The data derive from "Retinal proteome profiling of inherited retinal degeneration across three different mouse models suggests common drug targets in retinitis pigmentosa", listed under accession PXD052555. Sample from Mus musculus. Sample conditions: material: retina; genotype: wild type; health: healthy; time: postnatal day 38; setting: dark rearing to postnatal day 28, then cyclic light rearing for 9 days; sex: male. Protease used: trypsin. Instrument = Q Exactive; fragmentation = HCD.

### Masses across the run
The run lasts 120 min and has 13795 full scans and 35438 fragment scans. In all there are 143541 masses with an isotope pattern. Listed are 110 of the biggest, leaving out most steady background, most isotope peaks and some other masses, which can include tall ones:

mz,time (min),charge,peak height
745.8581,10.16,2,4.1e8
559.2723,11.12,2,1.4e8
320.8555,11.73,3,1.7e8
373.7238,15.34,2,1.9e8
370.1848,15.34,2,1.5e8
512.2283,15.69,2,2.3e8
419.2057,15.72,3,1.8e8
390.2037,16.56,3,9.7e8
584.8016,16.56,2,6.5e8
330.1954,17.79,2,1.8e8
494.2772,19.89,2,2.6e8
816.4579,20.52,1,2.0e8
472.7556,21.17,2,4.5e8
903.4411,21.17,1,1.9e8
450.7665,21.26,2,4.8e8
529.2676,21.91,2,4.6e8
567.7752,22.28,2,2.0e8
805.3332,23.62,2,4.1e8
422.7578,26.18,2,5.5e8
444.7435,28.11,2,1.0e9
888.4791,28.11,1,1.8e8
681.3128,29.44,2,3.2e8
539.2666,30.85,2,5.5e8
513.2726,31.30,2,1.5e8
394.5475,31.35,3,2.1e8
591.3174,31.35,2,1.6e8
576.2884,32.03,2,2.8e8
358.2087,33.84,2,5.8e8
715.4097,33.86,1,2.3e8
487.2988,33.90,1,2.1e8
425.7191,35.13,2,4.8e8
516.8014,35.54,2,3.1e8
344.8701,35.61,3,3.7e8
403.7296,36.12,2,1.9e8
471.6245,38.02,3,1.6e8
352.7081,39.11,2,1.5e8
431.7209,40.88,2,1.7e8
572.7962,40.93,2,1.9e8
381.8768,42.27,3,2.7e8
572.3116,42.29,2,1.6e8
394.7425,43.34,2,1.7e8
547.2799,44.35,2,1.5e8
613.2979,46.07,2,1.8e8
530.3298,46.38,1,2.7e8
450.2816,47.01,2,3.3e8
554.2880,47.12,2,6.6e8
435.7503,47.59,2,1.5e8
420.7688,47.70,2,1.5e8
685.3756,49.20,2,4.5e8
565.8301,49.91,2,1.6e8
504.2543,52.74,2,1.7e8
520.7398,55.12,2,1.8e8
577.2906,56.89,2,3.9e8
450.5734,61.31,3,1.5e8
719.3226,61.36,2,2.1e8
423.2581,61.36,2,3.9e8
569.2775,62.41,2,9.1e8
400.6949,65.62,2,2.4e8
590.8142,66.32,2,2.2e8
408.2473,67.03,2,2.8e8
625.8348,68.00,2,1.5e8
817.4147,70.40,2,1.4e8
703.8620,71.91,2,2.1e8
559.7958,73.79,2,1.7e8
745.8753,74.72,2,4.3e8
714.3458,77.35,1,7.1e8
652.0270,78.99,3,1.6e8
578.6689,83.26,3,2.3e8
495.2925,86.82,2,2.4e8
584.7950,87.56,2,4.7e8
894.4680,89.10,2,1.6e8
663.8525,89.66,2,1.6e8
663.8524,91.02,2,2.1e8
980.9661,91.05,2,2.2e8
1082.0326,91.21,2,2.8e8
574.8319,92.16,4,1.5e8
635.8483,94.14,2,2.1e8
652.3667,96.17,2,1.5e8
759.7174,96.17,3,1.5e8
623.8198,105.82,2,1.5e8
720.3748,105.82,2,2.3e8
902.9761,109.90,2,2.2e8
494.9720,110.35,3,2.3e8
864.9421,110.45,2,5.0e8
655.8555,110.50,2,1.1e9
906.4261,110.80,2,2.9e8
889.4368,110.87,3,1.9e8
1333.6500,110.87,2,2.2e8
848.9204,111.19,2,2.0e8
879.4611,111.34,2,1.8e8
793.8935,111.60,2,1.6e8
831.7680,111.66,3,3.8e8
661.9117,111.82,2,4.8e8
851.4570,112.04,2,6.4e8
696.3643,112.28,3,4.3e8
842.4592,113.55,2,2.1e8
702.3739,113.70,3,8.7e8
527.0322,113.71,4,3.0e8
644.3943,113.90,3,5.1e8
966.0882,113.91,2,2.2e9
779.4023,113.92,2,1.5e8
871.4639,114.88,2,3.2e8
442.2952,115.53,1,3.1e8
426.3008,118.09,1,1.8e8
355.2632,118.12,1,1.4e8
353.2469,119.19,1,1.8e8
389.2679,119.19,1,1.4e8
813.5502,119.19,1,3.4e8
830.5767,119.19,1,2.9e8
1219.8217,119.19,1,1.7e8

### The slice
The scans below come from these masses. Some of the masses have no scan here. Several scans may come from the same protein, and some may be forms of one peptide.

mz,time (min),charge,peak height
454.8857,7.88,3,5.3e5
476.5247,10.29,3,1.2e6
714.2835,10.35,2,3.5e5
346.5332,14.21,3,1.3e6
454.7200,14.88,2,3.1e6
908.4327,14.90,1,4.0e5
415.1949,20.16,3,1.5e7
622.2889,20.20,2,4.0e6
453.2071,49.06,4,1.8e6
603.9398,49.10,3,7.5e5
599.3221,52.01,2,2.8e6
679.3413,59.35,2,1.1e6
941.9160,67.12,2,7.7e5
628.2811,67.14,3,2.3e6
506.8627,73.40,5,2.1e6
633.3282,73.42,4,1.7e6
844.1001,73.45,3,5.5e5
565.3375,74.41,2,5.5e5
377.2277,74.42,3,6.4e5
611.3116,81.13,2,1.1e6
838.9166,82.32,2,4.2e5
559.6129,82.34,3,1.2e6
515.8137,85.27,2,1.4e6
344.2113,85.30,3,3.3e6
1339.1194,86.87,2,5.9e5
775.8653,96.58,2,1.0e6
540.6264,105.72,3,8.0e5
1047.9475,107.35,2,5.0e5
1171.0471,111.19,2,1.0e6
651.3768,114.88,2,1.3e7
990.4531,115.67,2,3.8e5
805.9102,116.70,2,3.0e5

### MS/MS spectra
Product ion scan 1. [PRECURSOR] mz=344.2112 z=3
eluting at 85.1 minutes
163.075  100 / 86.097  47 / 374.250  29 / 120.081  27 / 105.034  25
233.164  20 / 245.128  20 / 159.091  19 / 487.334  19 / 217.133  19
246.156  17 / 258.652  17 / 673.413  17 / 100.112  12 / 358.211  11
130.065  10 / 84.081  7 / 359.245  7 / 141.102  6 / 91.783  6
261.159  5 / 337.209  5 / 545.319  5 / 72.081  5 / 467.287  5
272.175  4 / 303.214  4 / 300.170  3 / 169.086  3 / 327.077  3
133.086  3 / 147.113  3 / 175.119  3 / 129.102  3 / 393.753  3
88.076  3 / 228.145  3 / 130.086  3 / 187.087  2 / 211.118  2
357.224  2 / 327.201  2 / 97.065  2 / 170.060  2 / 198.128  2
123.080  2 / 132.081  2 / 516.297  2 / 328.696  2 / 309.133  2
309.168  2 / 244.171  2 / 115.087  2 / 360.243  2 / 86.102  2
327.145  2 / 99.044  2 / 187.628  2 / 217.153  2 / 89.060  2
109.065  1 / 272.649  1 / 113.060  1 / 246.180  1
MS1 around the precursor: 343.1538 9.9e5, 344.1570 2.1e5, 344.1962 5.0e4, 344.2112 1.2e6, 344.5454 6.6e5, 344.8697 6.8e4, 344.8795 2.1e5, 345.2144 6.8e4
Labelled peaks:
mz,ion
147.113,y1+
303.214,y2+
374.250,y3+
187.628,y3++
487.334,y4+
244.171,y4++
673.413,y5+
337.209,y5++
393.753,y6++
467.287,y7++
245.128,b2+
358.211,b3+
129.102,y1-H2O+
130.086,y1-NH3+
357.224,y3-NH3+
328.696,y5-NH3++
217.133,a2+
228.145,AR internal
233.164,FL-CO internal
261.159,FL internal
272.175,LW-CO internal
300.170,LW internal
84.081,imm(K-NH3)
86.097,imm(L/I)
120.081,imm(F)
159.091,imm(W)
Assignment: PFLWLARK
Confidence: secure
Competing matches: none found
From: GTP-binding nuclear protein Ran (Ran, P62827)

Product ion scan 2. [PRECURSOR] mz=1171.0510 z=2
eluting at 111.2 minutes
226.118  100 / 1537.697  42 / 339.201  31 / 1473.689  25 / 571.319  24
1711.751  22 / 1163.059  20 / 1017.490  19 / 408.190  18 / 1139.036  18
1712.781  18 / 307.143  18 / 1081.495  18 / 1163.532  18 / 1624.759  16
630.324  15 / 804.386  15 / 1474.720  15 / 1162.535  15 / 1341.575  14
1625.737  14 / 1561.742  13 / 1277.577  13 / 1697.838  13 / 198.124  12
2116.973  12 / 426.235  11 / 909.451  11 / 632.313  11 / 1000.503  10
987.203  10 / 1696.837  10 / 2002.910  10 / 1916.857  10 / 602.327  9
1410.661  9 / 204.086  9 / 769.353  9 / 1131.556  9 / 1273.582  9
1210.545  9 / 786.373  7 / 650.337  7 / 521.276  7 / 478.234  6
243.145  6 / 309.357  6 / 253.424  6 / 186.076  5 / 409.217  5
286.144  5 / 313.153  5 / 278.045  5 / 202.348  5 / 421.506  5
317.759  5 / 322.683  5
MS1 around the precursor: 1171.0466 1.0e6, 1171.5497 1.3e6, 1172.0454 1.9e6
Labelled peaks:
mz,ion
307.143,y2+
408.190,y3+
521.276,y4+
909.451,y7+
1081.495,y9+
1210.545,y10+
1341.575,y11+
1537.697,y13+
769.353,y13++
1624.759,y14+
1711.751,y15+
2002.910,y18+
226.118,b2+
339.201,b3+
426.235,b4+
630.324,b6+
804.386,b8+
1000.503,b10+
1131.556,b11+
632.313,y5-NH3+
1277.577,y11-CH4SO+
786.373,b8-H2O+
1916.857,b18-NH3+
198.124,a2+
602.327,a6+
1162.535,parent-NH3++
Assignment: PQISGFSSPVMEGDLM(ox)QLTC(cam)K
Confidence: secure
Competing matches: none found
From: Cell adhesion molecule 2 (Cadm2, Q8BLQ9)

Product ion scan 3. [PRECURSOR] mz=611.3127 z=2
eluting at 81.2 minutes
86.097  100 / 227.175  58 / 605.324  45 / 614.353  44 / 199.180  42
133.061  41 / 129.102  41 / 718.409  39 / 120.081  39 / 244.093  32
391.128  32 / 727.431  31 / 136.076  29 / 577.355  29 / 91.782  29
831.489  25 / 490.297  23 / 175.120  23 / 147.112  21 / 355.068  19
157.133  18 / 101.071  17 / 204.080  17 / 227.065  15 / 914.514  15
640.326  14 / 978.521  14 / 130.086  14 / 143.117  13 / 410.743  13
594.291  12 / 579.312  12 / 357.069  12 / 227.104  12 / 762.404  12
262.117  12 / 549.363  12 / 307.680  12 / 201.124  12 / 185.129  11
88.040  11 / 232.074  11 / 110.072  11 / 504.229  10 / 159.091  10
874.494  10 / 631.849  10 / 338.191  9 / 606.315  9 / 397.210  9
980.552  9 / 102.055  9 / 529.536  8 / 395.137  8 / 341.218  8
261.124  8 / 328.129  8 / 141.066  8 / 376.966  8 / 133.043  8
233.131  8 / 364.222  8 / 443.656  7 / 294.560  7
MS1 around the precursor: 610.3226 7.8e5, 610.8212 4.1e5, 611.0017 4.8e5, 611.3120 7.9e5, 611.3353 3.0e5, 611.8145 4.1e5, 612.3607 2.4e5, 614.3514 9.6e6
Labelled peaks:
mz,ion
175.120,y1+
490.297,y4+
605.324,y5+
718.409,y6+
831.489,y7+
978.521,y8+
244.093,b2+
391.128,b3+
227.065,b2-NH3+
88.040,a1+
579.312,parent-CH4SO++
86.097,imm(L/I)
101.071,imm(Q)
Assignment: DQM(ox)LLDTLTR
Confidence: secure
Competing matches: none found
From: Guanylyl cyclase-activating protein 1 (Guca1a, P43081)

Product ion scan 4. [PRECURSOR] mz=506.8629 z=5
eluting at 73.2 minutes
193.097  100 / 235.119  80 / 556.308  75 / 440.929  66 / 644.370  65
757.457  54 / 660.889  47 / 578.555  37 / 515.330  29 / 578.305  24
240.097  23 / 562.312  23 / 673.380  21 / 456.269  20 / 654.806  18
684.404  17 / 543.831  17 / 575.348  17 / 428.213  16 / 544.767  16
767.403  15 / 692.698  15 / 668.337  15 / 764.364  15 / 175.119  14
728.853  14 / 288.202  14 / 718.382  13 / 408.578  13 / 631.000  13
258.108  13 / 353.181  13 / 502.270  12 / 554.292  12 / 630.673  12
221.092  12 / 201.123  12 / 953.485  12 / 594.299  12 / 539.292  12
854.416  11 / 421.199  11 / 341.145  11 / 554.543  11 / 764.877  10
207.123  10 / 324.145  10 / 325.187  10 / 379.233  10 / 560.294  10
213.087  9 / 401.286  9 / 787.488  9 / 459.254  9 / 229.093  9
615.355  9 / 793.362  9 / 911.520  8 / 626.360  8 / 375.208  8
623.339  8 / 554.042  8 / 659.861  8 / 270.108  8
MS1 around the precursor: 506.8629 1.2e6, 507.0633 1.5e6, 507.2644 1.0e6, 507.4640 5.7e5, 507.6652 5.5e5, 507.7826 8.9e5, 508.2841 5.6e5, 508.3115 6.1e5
Labelled peaks:
mz,ion
459.254,y4+
556.308,y5+
684.404,y6+
911.520,y9+
456.269,y9++
562.312,y11++
375.208,y11+++
630.673,y18+++
692.698,y19+++
221.092,b2+
654.806,b11++
193.097,a2+
270.108,PDG internal
341.145,PDGA internal
421.199,PHW internal
539.292,PARVD internal
668.337,PARVDE internal
Assignment: GYPHWPARVDEVPDGAVKPPTNK
Confidence: probable
Competing matches: none found
From: PC4 and SFRS1-interacting protein (Psip1, Q99JF8)

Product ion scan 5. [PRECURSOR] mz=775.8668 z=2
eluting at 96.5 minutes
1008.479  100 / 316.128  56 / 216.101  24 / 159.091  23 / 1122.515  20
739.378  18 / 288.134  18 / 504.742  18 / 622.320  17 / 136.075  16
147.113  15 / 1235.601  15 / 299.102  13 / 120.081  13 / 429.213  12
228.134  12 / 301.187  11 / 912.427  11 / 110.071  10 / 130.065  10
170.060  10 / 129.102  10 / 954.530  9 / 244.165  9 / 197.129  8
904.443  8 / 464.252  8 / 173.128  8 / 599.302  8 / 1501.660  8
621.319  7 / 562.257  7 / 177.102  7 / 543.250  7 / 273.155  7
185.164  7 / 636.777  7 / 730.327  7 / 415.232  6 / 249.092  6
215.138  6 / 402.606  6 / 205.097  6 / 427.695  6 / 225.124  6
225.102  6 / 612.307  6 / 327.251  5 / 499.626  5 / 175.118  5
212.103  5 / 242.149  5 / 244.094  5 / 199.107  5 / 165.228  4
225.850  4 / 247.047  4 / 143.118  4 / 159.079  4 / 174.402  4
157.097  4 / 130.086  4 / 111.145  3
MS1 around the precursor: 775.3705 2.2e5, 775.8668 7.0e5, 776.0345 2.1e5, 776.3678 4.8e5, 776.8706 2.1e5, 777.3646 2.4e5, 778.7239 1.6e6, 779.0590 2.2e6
Labelled peaks:
mz,ion
147.113,y1+
244.165,y2+
301.187,y3+
464.252,y4+
739.378,y7+
1008.479,y10+
504.742,y10++
1122.515,y11+
1235.601,y12+
316.128,b2+
429.213,b3+
543.250,b4+
129.102,y1-H2O+
130.086,y1-NH3+
288.134,a2+
212.103,NP internal
228.134,LN internal
244.094,DGA internal
120.081,imm(F)
136.075,imm(Y)
159.091,imm(W)
Assignment: WELNPGDGAFYGPK
Confidence: secure
Competing matches: none found
From: Threonine--tRNA ligase 1, cytoplasmic (Tars1, Q9D0R2)

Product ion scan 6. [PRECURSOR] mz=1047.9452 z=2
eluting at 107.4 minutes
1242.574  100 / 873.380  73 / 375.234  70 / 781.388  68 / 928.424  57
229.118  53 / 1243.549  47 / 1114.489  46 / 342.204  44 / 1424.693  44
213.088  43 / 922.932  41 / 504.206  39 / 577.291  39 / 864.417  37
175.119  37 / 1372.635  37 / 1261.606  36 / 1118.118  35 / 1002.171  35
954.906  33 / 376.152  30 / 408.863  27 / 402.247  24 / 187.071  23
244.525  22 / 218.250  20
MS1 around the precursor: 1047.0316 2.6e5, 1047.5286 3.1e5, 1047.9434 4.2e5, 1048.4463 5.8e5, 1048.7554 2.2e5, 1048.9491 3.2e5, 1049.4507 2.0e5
Labelled peaks:
mz,ion
175.119,y1+
375.234,y3+
577.291,y5+
781.388,y7+
928.424,y8+
1114.489,y9+
1242.574,y10+
873.380,y14++
954.906,y15++
187.071,b2+
864.417,y8-CH4SO+
213.088,PD internal
376.152,YPD internal
504.206,PDYQ internal
Assignment: GEYPDYQQWM(ox)GFSDSIR
Confidence: secure
Competing matches: none found
From: Gamma-crystallin B (Crygb, P04344) (or a close relative)

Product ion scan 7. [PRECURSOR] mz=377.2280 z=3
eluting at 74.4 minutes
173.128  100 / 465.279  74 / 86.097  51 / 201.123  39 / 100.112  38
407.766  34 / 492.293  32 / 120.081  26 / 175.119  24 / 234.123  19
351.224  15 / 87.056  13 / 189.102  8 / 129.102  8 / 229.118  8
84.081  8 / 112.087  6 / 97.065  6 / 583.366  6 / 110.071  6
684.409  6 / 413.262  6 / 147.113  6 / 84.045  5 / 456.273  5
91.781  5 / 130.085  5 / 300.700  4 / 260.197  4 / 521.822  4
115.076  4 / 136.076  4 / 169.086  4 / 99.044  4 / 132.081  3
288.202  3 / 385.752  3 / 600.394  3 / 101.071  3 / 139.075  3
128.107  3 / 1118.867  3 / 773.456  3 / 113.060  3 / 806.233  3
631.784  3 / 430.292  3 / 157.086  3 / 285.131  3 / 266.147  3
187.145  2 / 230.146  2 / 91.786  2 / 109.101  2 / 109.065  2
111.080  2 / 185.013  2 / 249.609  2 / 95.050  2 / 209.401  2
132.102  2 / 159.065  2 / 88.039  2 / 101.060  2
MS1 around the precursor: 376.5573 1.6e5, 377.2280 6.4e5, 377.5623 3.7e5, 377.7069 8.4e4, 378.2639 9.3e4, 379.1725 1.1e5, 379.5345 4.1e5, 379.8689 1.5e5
Labelled peaks:
mz,ion
175.119,y1+
430.292,y3+
600.394,y5+
300.700,y5++
351.224,y6++
407.766,y7++
465.279,y8++
521.822,y9++
201.123,b2+
413.262,y3-NH3+
583.366,y5-NH3+
684.409,y6-NH3+
456.273,y8-H2O++
173.128,a2+
229.118,LD internal
86.097,imm(L/I)
88.039,imm(D)
112.087,imm(R-NH3)
Assignment: SLDLTGIVRR
Confidence: secure
Competing matches: none found
From: Guanylyl cyclase-activating protein 1 (Guca1a, P43081)

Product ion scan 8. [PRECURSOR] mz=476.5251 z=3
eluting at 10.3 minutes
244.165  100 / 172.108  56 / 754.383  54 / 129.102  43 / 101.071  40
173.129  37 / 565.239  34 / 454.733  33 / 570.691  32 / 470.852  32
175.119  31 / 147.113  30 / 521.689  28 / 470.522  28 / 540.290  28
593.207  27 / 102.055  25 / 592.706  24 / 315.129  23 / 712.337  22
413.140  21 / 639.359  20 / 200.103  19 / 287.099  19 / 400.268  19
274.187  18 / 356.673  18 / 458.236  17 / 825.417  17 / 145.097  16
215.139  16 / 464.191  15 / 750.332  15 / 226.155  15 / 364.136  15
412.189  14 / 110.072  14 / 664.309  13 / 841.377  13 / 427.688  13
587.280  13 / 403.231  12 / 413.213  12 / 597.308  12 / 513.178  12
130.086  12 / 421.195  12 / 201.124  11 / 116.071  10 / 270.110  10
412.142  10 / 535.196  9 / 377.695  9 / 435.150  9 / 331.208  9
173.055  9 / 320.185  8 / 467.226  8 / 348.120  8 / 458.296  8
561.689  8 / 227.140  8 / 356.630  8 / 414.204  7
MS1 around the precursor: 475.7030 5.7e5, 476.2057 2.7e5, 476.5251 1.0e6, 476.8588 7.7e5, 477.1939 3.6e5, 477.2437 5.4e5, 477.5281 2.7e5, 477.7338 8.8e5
Labelled peaks:
mz,ion
147.113,y1+
244.165,y2+
356.630,y6++
458.236,b4+
587.280,b5+
435.150,b7++
535.196,b9++
592.706,b10++
129.102,y1-H2O+
130.086,y1-NH3+
226.155,y2-H2O+
227.140,y2-NH3+
348.120,y6-NH3++
412.142,y7-H2O++
470.522,parent-H2O+++
470.852,parent-NH3+++
102.055,imm(E)
593.207,b10++ isotope
Assignment: RTAEEEDEADPK + a calcium ion in place of two protons (+37.947 Da) (site open)
Confidence: probable
Competing matches: none found
From: Ptms protein (Ptms, Q66JR8)

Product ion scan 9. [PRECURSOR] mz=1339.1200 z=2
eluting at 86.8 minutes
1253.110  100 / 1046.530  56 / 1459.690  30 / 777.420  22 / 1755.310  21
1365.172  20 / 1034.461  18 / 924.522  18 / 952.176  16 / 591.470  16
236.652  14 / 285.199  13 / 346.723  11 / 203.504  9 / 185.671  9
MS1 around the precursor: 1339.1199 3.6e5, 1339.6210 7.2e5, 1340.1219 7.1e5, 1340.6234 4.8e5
Labelled peaks: nothing assigned
Assignment: not identified

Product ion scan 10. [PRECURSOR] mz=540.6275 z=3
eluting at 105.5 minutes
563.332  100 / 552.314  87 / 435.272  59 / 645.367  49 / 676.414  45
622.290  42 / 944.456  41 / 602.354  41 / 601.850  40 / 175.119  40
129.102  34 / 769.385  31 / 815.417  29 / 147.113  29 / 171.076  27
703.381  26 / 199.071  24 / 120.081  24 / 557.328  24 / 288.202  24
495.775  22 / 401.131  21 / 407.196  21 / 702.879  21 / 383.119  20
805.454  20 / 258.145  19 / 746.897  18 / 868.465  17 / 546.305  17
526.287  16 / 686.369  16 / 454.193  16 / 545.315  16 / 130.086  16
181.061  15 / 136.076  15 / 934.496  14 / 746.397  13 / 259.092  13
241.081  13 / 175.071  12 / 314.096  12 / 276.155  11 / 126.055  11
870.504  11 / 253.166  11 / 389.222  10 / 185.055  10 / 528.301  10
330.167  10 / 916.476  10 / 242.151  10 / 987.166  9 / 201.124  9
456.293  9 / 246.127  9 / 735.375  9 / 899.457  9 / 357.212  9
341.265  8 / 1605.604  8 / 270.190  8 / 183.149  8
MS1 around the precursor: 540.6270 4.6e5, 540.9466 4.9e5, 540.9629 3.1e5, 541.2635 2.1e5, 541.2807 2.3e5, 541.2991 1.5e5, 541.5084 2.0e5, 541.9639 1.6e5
Labelled peaks:
mz,ion
175.119,y1+
288.202,y2+
435.272,y3+
563.332,y4+
676.414,y5+
805.454,y6+
934.496,y7+
746.397,y12++
357.212,b3+
557.328,b5+
686.369,b6+
815.417,b7+
944.456,b8+
270.190,y2-H2O+
546.305,y4-NH3+
330.167,ESL internal
120.081,imm(F)
746.897,y12++ isotope
Assignment: KVESLEEEIQFLR
Confidence: secure
Competing matches: none found
From: Glial fibrillary acidic protein (Gfap, P03995)

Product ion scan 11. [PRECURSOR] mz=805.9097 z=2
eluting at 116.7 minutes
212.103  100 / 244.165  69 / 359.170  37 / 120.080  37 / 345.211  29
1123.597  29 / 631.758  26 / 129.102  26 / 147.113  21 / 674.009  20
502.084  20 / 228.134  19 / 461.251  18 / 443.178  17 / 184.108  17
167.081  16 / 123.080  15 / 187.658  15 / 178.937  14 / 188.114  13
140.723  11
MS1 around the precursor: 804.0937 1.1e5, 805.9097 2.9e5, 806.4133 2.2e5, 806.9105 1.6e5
Labelled peaks:
mz,ion
147.113,y1+
244.165,y2+
345.211,y3+
1123.597,y9+
212.103,b2+
359.170,b3+
129.102,y1-H2O+
184.108,a2+
120.080,imm(F)
Assignment: PNFEEFFEILTPK
Confidence: secure
Competing matches: none found
From: Guanylate cyclase soluble subunit alpha-1 (Gucy1a1, Q9ERL9)

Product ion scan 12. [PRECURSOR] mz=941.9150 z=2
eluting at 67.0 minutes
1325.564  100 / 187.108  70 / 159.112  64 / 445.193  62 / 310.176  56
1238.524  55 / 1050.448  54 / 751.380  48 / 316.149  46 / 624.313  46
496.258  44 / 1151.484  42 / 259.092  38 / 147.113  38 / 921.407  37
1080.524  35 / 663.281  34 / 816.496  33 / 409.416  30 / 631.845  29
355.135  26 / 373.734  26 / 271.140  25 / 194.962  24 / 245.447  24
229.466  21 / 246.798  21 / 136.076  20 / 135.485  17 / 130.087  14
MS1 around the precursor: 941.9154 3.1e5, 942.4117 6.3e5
Labelled peaks:
mz,ion
147.113,y1+
310.176,y2+
496.258,y3+
624.313,y4+
921.407,y6+
1050.448,y7+
1151.484,y8+
1238.524,y9+
1325.564,y10+
663.281,y10++
187.108,b2+
316.149,b3+
445.193,b4+
130.087,y1-NH3+
159.112,a2+
259.092,EE internal
136.076,imm(Y)
Assignment: SVEELSSTEC(cam)HQWYK
Confidence: secure
Competing matches: none found
From: Guanylyl cyclase-activating protein 1 (Guca1a, P43081)

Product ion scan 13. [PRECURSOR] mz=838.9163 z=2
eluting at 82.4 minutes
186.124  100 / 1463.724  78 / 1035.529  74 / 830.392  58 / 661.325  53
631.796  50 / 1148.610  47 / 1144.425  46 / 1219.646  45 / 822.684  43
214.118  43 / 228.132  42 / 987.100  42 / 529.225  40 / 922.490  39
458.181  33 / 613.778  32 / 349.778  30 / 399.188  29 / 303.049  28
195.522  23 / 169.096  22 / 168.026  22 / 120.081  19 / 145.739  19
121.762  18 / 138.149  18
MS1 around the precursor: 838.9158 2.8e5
Labelled peaks:
mz,ion
661.325,y5+
1035.529,y8+
1148.610,y9+
1219.646,y10+
1463.724,y12+
214.118,b2+
458.181,b4+
529.225,b5+
186.124,a2+
830.392,parent-NH3++
228.132,IN internal
120.081,imm(F)
Assignment: NVDEAINFINDREK
Confidence: probable
Competing matches: none found
From: Aldehyde dehydrogenase family 3 member A2 (Aldh3a2, P47740)

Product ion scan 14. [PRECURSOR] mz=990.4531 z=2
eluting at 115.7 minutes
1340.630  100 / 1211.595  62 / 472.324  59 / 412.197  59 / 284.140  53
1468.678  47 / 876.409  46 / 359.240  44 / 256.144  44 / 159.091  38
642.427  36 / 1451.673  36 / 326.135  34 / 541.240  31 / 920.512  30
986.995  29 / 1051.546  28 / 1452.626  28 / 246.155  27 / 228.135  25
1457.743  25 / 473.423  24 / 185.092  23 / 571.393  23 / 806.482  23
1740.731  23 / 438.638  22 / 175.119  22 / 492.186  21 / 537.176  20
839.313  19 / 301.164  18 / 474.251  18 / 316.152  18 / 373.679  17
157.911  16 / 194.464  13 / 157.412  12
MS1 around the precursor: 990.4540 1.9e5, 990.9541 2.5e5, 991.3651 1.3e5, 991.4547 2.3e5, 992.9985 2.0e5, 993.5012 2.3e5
Labelled peaks:
mz,ion
175.119,y1+
246.155,y2+
359.240,y3+
472.324,y4+
571.393,y5+
642.427,y6+
920.512,y8+
1051.546,y9+
1211.595,y10+
1340.630,y11+
1468.678,y12+
876.409,y14++
326.135,b3+
1451.673,y12-NH3+
256.144,PW-CO internal
284.140,PW internal
412.197,PWQ internal
541.240,PWQE internal
159.091,imm(W)
Assignment: (ac)-ADPWQEC(cam)MDYAVILAR
Confidence: secure
Competing matches: none found
From: Inositol monophosphatase 1 (Impa1, O55023)

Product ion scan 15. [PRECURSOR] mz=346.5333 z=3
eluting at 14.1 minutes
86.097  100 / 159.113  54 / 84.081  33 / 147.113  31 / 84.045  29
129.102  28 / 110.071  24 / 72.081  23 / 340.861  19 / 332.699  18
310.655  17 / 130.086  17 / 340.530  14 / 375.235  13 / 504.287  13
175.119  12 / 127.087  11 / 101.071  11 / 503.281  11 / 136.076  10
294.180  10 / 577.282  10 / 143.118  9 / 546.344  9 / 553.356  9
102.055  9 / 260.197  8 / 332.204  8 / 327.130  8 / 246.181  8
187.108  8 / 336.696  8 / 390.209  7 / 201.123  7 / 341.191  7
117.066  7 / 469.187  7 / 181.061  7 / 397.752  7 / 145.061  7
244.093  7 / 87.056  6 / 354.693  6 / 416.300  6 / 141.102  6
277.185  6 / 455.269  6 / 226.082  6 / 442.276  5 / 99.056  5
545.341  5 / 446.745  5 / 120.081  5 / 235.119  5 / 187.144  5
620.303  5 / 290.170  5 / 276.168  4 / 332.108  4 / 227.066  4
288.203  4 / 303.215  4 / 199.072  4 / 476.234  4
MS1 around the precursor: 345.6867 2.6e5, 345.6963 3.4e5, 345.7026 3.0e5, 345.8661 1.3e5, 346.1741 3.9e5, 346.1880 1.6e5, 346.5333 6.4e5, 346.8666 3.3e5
Labelled peaks:
mz,ion
147.113,y1+
303.215,y2+
416.300,y3+
553.356,y4+
277.185,y4++
397.752,y6++
455.269,y7++
244.093,b2+
129.102,y1-H2O+
130.086,y1-NH3+
332.699,y5-NH3++
226.082,b2-H2O+
227.066,b2-NH3+
101.071,a1+
340.530,parent-H2O+++
340.861,parent-NH3+++
84.045,imm(Q-NH3)
84.081,imm(K-NH3)
86.097,imm(L/I)
110.071,imm(H)
Assignment: QDIQHLRK
Confidence: secure
Competing matches: none found
From: Sarcolemmal membrane-associated protein (Slmap, Q3URD3)

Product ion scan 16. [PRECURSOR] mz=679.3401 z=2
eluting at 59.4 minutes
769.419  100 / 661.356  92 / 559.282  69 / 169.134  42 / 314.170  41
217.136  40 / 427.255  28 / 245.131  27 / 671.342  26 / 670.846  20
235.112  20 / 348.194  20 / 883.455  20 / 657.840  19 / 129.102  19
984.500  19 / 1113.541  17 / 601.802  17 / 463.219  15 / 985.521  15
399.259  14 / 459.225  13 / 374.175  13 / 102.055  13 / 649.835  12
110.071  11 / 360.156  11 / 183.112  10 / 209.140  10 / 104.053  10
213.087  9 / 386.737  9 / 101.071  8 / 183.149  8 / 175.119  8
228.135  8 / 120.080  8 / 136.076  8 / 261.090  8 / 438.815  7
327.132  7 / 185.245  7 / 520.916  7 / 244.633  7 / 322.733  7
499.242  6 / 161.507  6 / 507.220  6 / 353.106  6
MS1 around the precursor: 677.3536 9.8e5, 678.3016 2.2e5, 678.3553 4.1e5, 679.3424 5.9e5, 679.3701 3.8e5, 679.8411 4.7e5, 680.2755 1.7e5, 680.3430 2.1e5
Labelled peaks:
mz,ion
175.119,y1+
559.282,y5+
769.419,y7+
883.455,y8+
984.500,y9+
1113.541,y10+
245.131,b2+
374.175,b3+
217.136,a2+
102.055,imm(E)
104.053,imm(M)
Assignment: LMETNPIPEASR
Confidence: secure
Competing matches: none found
From: Potassium voltage-gated channel subfamily B member 1 (Kcnb1, Q03717)

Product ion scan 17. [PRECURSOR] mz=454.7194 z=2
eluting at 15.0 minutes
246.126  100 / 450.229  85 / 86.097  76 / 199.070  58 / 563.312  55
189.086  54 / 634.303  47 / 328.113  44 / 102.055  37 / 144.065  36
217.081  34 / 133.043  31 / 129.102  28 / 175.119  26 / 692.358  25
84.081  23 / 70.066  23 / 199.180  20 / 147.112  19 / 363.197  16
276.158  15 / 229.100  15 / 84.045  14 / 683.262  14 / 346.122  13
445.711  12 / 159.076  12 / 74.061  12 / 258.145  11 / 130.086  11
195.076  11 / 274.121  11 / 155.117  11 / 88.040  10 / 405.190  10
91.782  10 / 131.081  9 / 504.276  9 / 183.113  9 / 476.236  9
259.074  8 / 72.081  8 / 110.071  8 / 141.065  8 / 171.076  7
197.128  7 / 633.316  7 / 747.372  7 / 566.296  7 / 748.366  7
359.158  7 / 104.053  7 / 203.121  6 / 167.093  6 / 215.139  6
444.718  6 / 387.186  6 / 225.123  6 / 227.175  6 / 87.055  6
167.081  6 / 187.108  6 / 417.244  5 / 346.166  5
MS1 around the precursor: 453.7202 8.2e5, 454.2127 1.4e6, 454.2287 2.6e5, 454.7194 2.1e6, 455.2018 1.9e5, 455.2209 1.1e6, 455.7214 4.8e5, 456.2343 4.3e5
Labelled peaks:
mz,ion
175.119,y1+
363.197,y3+
450.229,y4+
563.312,y5+
692.358,y6+
217.081,b2+
346.122,b3+
346.166,y3-NH3+
199.070,b2-H2O+
328.113,b3-H2O+
88.040,a1+
189.086,a2+
445.711,parent-H2O++
74.061,imm(T)
84.045,imm(E-H2O)
86.097,imm(L/I)
102.055,imm(E)
Assignment: DTEISSTR
Confidence: secure
Competing matches: none found
From: Sarcolemmal membrane-associated protein (Slmap, Q3URD3)

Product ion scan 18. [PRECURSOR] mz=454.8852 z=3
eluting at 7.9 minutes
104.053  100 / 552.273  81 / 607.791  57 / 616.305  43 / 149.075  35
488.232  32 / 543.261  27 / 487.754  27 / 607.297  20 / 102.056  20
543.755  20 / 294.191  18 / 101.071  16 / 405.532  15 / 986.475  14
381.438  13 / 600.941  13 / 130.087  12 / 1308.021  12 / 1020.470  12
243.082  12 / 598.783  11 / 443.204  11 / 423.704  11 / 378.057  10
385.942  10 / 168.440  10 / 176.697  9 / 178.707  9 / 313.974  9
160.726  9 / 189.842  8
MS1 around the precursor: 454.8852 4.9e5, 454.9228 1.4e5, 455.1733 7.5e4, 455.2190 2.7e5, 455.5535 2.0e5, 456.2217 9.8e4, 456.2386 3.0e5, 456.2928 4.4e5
Labelled peaks:
mz,ion
294.191,y4++
487.754,y7++
552.273,y8++
616.305,y9++
130.087,y1-NH3+
543.261,y8-H2O++
543.755,y8-NH3++
607.297,y9-H2O++
607.791,y9-NH3++
243.082,b2-NH3+
101.071,imm(Q)
102.056,imm(E)
104.053,imm(M)
Assignment: MQEEEEQRRK
Confidence: probable
Competing matches: none found
From: Espin (Espn, Q9ET47)

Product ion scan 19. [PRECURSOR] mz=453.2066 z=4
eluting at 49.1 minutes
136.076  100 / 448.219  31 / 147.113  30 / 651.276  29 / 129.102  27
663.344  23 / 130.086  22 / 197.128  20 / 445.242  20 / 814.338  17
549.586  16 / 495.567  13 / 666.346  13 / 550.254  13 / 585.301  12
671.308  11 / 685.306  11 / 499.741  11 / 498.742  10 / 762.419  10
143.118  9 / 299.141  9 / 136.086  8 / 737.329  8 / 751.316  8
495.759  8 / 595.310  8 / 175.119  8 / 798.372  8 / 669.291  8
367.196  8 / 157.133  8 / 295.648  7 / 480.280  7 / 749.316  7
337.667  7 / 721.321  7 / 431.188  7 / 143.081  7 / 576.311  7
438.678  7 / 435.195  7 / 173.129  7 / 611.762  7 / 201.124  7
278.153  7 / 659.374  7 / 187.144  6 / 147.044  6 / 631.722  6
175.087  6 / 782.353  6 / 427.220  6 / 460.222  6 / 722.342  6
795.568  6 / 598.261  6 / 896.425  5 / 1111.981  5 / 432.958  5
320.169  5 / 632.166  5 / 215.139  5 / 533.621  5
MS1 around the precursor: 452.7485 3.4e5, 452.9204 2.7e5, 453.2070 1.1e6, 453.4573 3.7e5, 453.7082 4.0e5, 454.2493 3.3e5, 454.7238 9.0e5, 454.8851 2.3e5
Labelled peaks:
mz,ion
147.113,y1+
278.153,y2+
798.372,y6+
448.219,y7++
498.742,y8++
549.586,y13+++
598.261,b4+
814.338,b6+
129.102,y1-H2O+
130.086,y1-NH3+
299.141,a2+
136.076,imm(Y)
Assignment: YYRDTDTPGRC(cam)FMK
Confidence: secure
Competing matches: none found
From: Peripherin-2 (Prph2, P15499)

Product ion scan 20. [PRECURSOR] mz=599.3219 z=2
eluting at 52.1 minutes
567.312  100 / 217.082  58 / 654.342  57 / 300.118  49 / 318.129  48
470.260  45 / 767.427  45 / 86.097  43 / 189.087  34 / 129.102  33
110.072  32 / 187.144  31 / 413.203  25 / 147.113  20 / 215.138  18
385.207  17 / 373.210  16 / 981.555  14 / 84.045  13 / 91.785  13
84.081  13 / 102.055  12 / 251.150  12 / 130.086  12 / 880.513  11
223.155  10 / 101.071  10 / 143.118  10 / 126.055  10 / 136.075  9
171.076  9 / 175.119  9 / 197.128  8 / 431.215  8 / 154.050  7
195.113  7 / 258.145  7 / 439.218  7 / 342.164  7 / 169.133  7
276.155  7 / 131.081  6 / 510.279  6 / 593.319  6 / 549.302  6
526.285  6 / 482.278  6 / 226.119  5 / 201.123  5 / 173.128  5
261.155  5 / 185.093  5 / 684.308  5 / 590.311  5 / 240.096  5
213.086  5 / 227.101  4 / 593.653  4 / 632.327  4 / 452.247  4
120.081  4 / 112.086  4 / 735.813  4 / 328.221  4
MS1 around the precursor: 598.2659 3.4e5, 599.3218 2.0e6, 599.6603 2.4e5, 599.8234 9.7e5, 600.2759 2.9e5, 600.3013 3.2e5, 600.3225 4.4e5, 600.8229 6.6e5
Labelled peaks:
mz,ion
147.113,y1+
276.155,y2+
373.210,y3+
470.260,y4+
567.312,y5+
654.342,y6+
767.427,y7+
880.513,y8+
981.555,y9+
217.082,b2+
318.129,b3+
431.215,b4+
129.102,y1-H2O+
130.086,y1-NH3+
258.145,y2-H2O+
452.247,y4-H2O+
549.302,y5-H2O+
482.278,y9-H2O++
300.118,b3-H2O+
413.203,b4-H2O+
526.285,b5-H2O+
189.087,a2+
590.311,parent-H2O++
173.128,LS-CO internal
185.093,SP internal
187.144,TI-CO internal
195.113,PP internal
197.128,TI-H2O internal
201.123,LS internal
215.138,TI internal
227.101,PE internal
328.221,TIL internal
84.045,imm(E-H2O)
84.081,imm(K-NH3)
86.097,imm(L/I)
102.055,imm(E)
Assignment: SETILSPPPEK
Confidence: secure
Competing matches: none found
From: Core histone macro-H2A.2 (Macroh2a2, Q8CCK0)

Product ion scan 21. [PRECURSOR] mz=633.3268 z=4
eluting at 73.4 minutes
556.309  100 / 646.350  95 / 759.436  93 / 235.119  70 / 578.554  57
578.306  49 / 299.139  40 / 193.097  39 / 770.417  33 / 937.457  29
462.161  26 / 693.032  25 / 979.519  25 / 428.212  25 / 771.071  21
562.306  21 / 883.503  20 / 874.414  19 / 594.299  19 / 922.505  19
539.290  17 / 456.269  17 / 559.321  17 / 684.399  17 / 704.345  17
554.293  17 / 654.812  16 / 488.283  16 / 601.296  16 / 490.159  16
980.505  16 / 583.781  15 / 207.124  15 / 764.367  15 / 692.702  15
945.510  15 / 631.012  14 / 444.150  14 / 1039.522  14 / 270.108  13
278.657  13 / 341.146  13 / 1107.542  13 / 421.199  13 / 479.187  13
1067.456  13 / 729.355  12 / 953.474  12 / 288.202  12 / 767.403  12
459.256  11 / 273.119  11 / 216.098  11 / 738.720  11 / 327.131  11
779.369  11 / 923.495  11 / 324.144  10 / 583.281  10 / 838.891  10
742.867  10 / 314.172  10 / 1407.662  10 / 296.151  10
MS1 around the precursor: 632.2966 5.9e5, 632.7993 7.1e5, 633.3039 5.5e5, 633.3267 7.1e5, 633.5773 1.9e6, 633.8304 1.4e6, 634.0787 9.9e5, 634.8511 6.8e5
Same neutral mass as scan 4, at another charge and at about the same time. The peaks in common include that scan's b11++, y4+, y5+, y6+, y9++, y11++ and y19+++.
Labelled peaks:
mz,ion
459.256,y4+
556.309,y5+
278.657,y5++
684.399,y6+
456.269,y9++
562.306,y11++
945.510,y18++
692.702,y19+++
578.306,y21++++
654.812,b11++
1407.662,b12+
704.345,b12++
838.891,b15++
874.414,b16++
583.281,b16+++
539.290,y5-NH3+
193.097,a2+
270.108,PDG internal
341.146,PDGA internal
421.199,PHW internal
578.554,y21++++ isotope
693.032,y19+++ isotope
Assignment: GYPHWPARVDEVPDGAVKPPTNK
Confidence: probable
Competing matches: none found
From: PC4 and SFRS1-interacting protein (Psip1, Q99JF8)

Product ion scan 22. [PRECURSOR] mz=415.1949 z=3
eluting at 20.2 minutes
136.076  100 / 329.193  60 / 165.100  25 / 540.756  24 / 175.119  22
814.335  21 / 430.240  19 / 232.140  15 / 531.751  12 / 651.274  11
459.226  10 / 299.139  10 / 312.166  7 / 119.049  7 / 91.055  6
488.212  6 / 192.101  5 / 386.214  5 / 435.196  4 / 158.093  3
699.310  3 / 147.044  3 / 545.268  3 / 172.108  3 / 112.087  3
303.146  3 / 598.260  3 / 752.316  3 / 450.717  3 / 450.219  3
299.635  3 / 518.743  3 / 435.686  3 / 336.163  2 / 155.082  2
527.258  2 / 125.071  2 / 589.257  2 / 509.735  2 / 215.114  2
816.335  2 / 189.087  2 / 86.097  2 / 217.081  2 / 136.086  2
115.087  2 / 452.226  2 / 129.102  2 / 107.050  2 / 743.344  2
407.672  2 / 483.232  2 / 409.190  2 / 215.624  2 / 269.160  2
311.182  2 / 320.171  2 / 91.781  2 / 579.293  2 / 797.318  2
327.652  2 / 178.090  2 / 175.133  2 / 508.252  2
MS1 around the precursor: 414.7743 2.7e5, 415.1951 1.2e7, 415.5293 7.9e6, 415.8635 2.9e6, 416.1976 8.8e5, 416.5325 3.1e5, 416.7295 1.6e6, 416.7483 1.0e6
Relative to scan 19, this peptide measures about 566.23 Da lighter. Shared peaks include scan 19's b4+ and b6+. Shifted by that mass, divided by the ion's charge: that scan's y6+ to 232.140 (y2+ here), y7++ to 165.100 (y3++ here), y8++ to 215.624 (y4++ here).
Labelled peaks:
mz,ion
175.119,y1+
232.140,y2+
329.193,y3+
165.100,y3++
430.240,y4+
215.624,y4++
545.268,y5+
459.226,y8++
540.756,y9++
483.232,b3+
598.260,b4+
299.635,b4++
699.310,b5+
814.335,b6+
407.672,b6++
158.093,y1-NH3+
215.114,y2-NH3+
311.182,y3-H2O+
312.166,y3-NH3+
527.258,y5-H2O+
450.219,y8-H2O++
531.751,y9-H2O++
797.318,b6-NH3+
299.139,a2+
409.190,parent-H2O+++
155.082,PG internal
189.087,DT-CO internal
217.081,DT internal
320.171,YR internal
435.196,YRD internal
488.212,RDTD internal
112.087,imm(R-NH3)
136.076,imm(Y)
450.717,y8-H2O++ isotope
Assignment: YYRDTDTPGR
Confidence: secure
Competing matches: none found
From: Peripherin-2 (Prph2, P15499)

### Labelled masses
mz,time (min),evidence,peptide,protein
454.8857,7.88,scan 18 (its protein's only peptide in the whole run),MQEEEEQRRK,Espn (rests on one peptide)
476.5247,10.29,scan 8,RTAEEEDEADPK with a calcium ion in place of two protons (+37.947 Da); the site is not settled,Ptms
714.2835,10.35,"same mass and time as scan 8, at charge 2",RTAEEEDEADPK + a calcium ion in place of two protons (+37.947 Da) (site open),Ptms
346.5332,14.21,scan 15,QDIQHLRK,Slmap
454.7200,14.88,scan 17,DTEISSTR,Slmap
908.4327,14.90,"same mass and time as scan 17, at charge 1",DTEISSTR,Slmap
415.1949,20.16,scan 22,YYRDTDTPGR,Prph2
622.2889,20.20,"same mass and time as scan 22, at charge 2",YYRDTDTPGR,Prph2
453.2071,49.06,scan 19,YYRDTDTPGRC(cam)FMK,Prph2
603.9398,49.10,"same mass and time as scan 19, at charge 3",YYRDTDTPGRC(cam)FMK,Prph2
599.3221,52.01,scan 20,SETILSPPPEK,Macroh2a2
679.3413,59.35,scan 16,LMETNPIPEASR,Kcnb1
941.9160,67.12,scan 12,SVEELSSTEC(cam)HQWYK,Guca1a
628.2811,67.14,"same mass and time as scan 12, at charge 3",SVEELSSTEC(cam)HQWYK,Guca1a
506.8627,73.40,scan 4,GYPHWPARVDEVPDGAVKPPTNK,Psip1
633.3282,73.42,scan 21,GYPHWPARVDEVPDGAVKPPTNK,Psip1
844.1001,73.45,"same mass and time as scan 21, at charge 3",GYPHWPARVDEVPDGAVKPPTNK,Psip1
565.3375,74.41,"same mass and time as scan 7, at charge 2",SLDLTGIVRR,Guca1a
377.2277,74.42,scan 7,SLDLTGIVRR,Guca1a
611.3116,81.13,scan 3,DQM(ox)LLDTLTR,Guca1a
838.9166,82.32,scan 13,NVDEAINFINDREK,Aldh3a2
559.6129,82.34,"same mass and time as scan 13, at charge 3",NVDEAINFINDREK,Aldh3a2
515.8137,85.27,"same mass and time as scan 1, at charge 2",PFLWLARK,Ran
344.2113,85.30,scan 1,PFLWLARK,Ran
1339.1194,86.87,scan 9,not assigned,-
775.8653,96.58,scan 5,WELNPGDGAFYGPK,Tars1
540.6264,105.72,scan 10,KVESLEEEIQFLR,Gfap
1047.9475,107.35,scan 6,GEYPDYQQWM(ox)GFSDSIR,Crygb (or a close relative)
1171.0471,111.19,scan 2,PQISGFSSPVMEGDLM(ox)QLTC(cam)K,Cadm2
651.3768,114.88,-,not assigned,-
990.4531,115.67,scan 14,(ac)-ADPWQEC(cam)MDYAVILAR,Impa1
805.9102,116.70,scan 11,PNFEEFFEILTPK,Gucy1a1

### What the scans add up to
- Scans 3, 7 and 12: 3 peptides of Guanylyl cyclase-activating protein 1 (Guca1a, P43081). These scans cover residues 9-23 and 163-182 of its 202 residues.
- Scans 15 and 17: 2 peptides of Sarcolemmal membrane-associated protein (Slmap, Q3URD3). These scans cover residues 514-521 and 584-591 of its 845 residues.
- Scans 19 and 22: 2 peptides of Peripherin-2 (Prph2, P15499). These scans cover residues 140-153 of its 346 residues.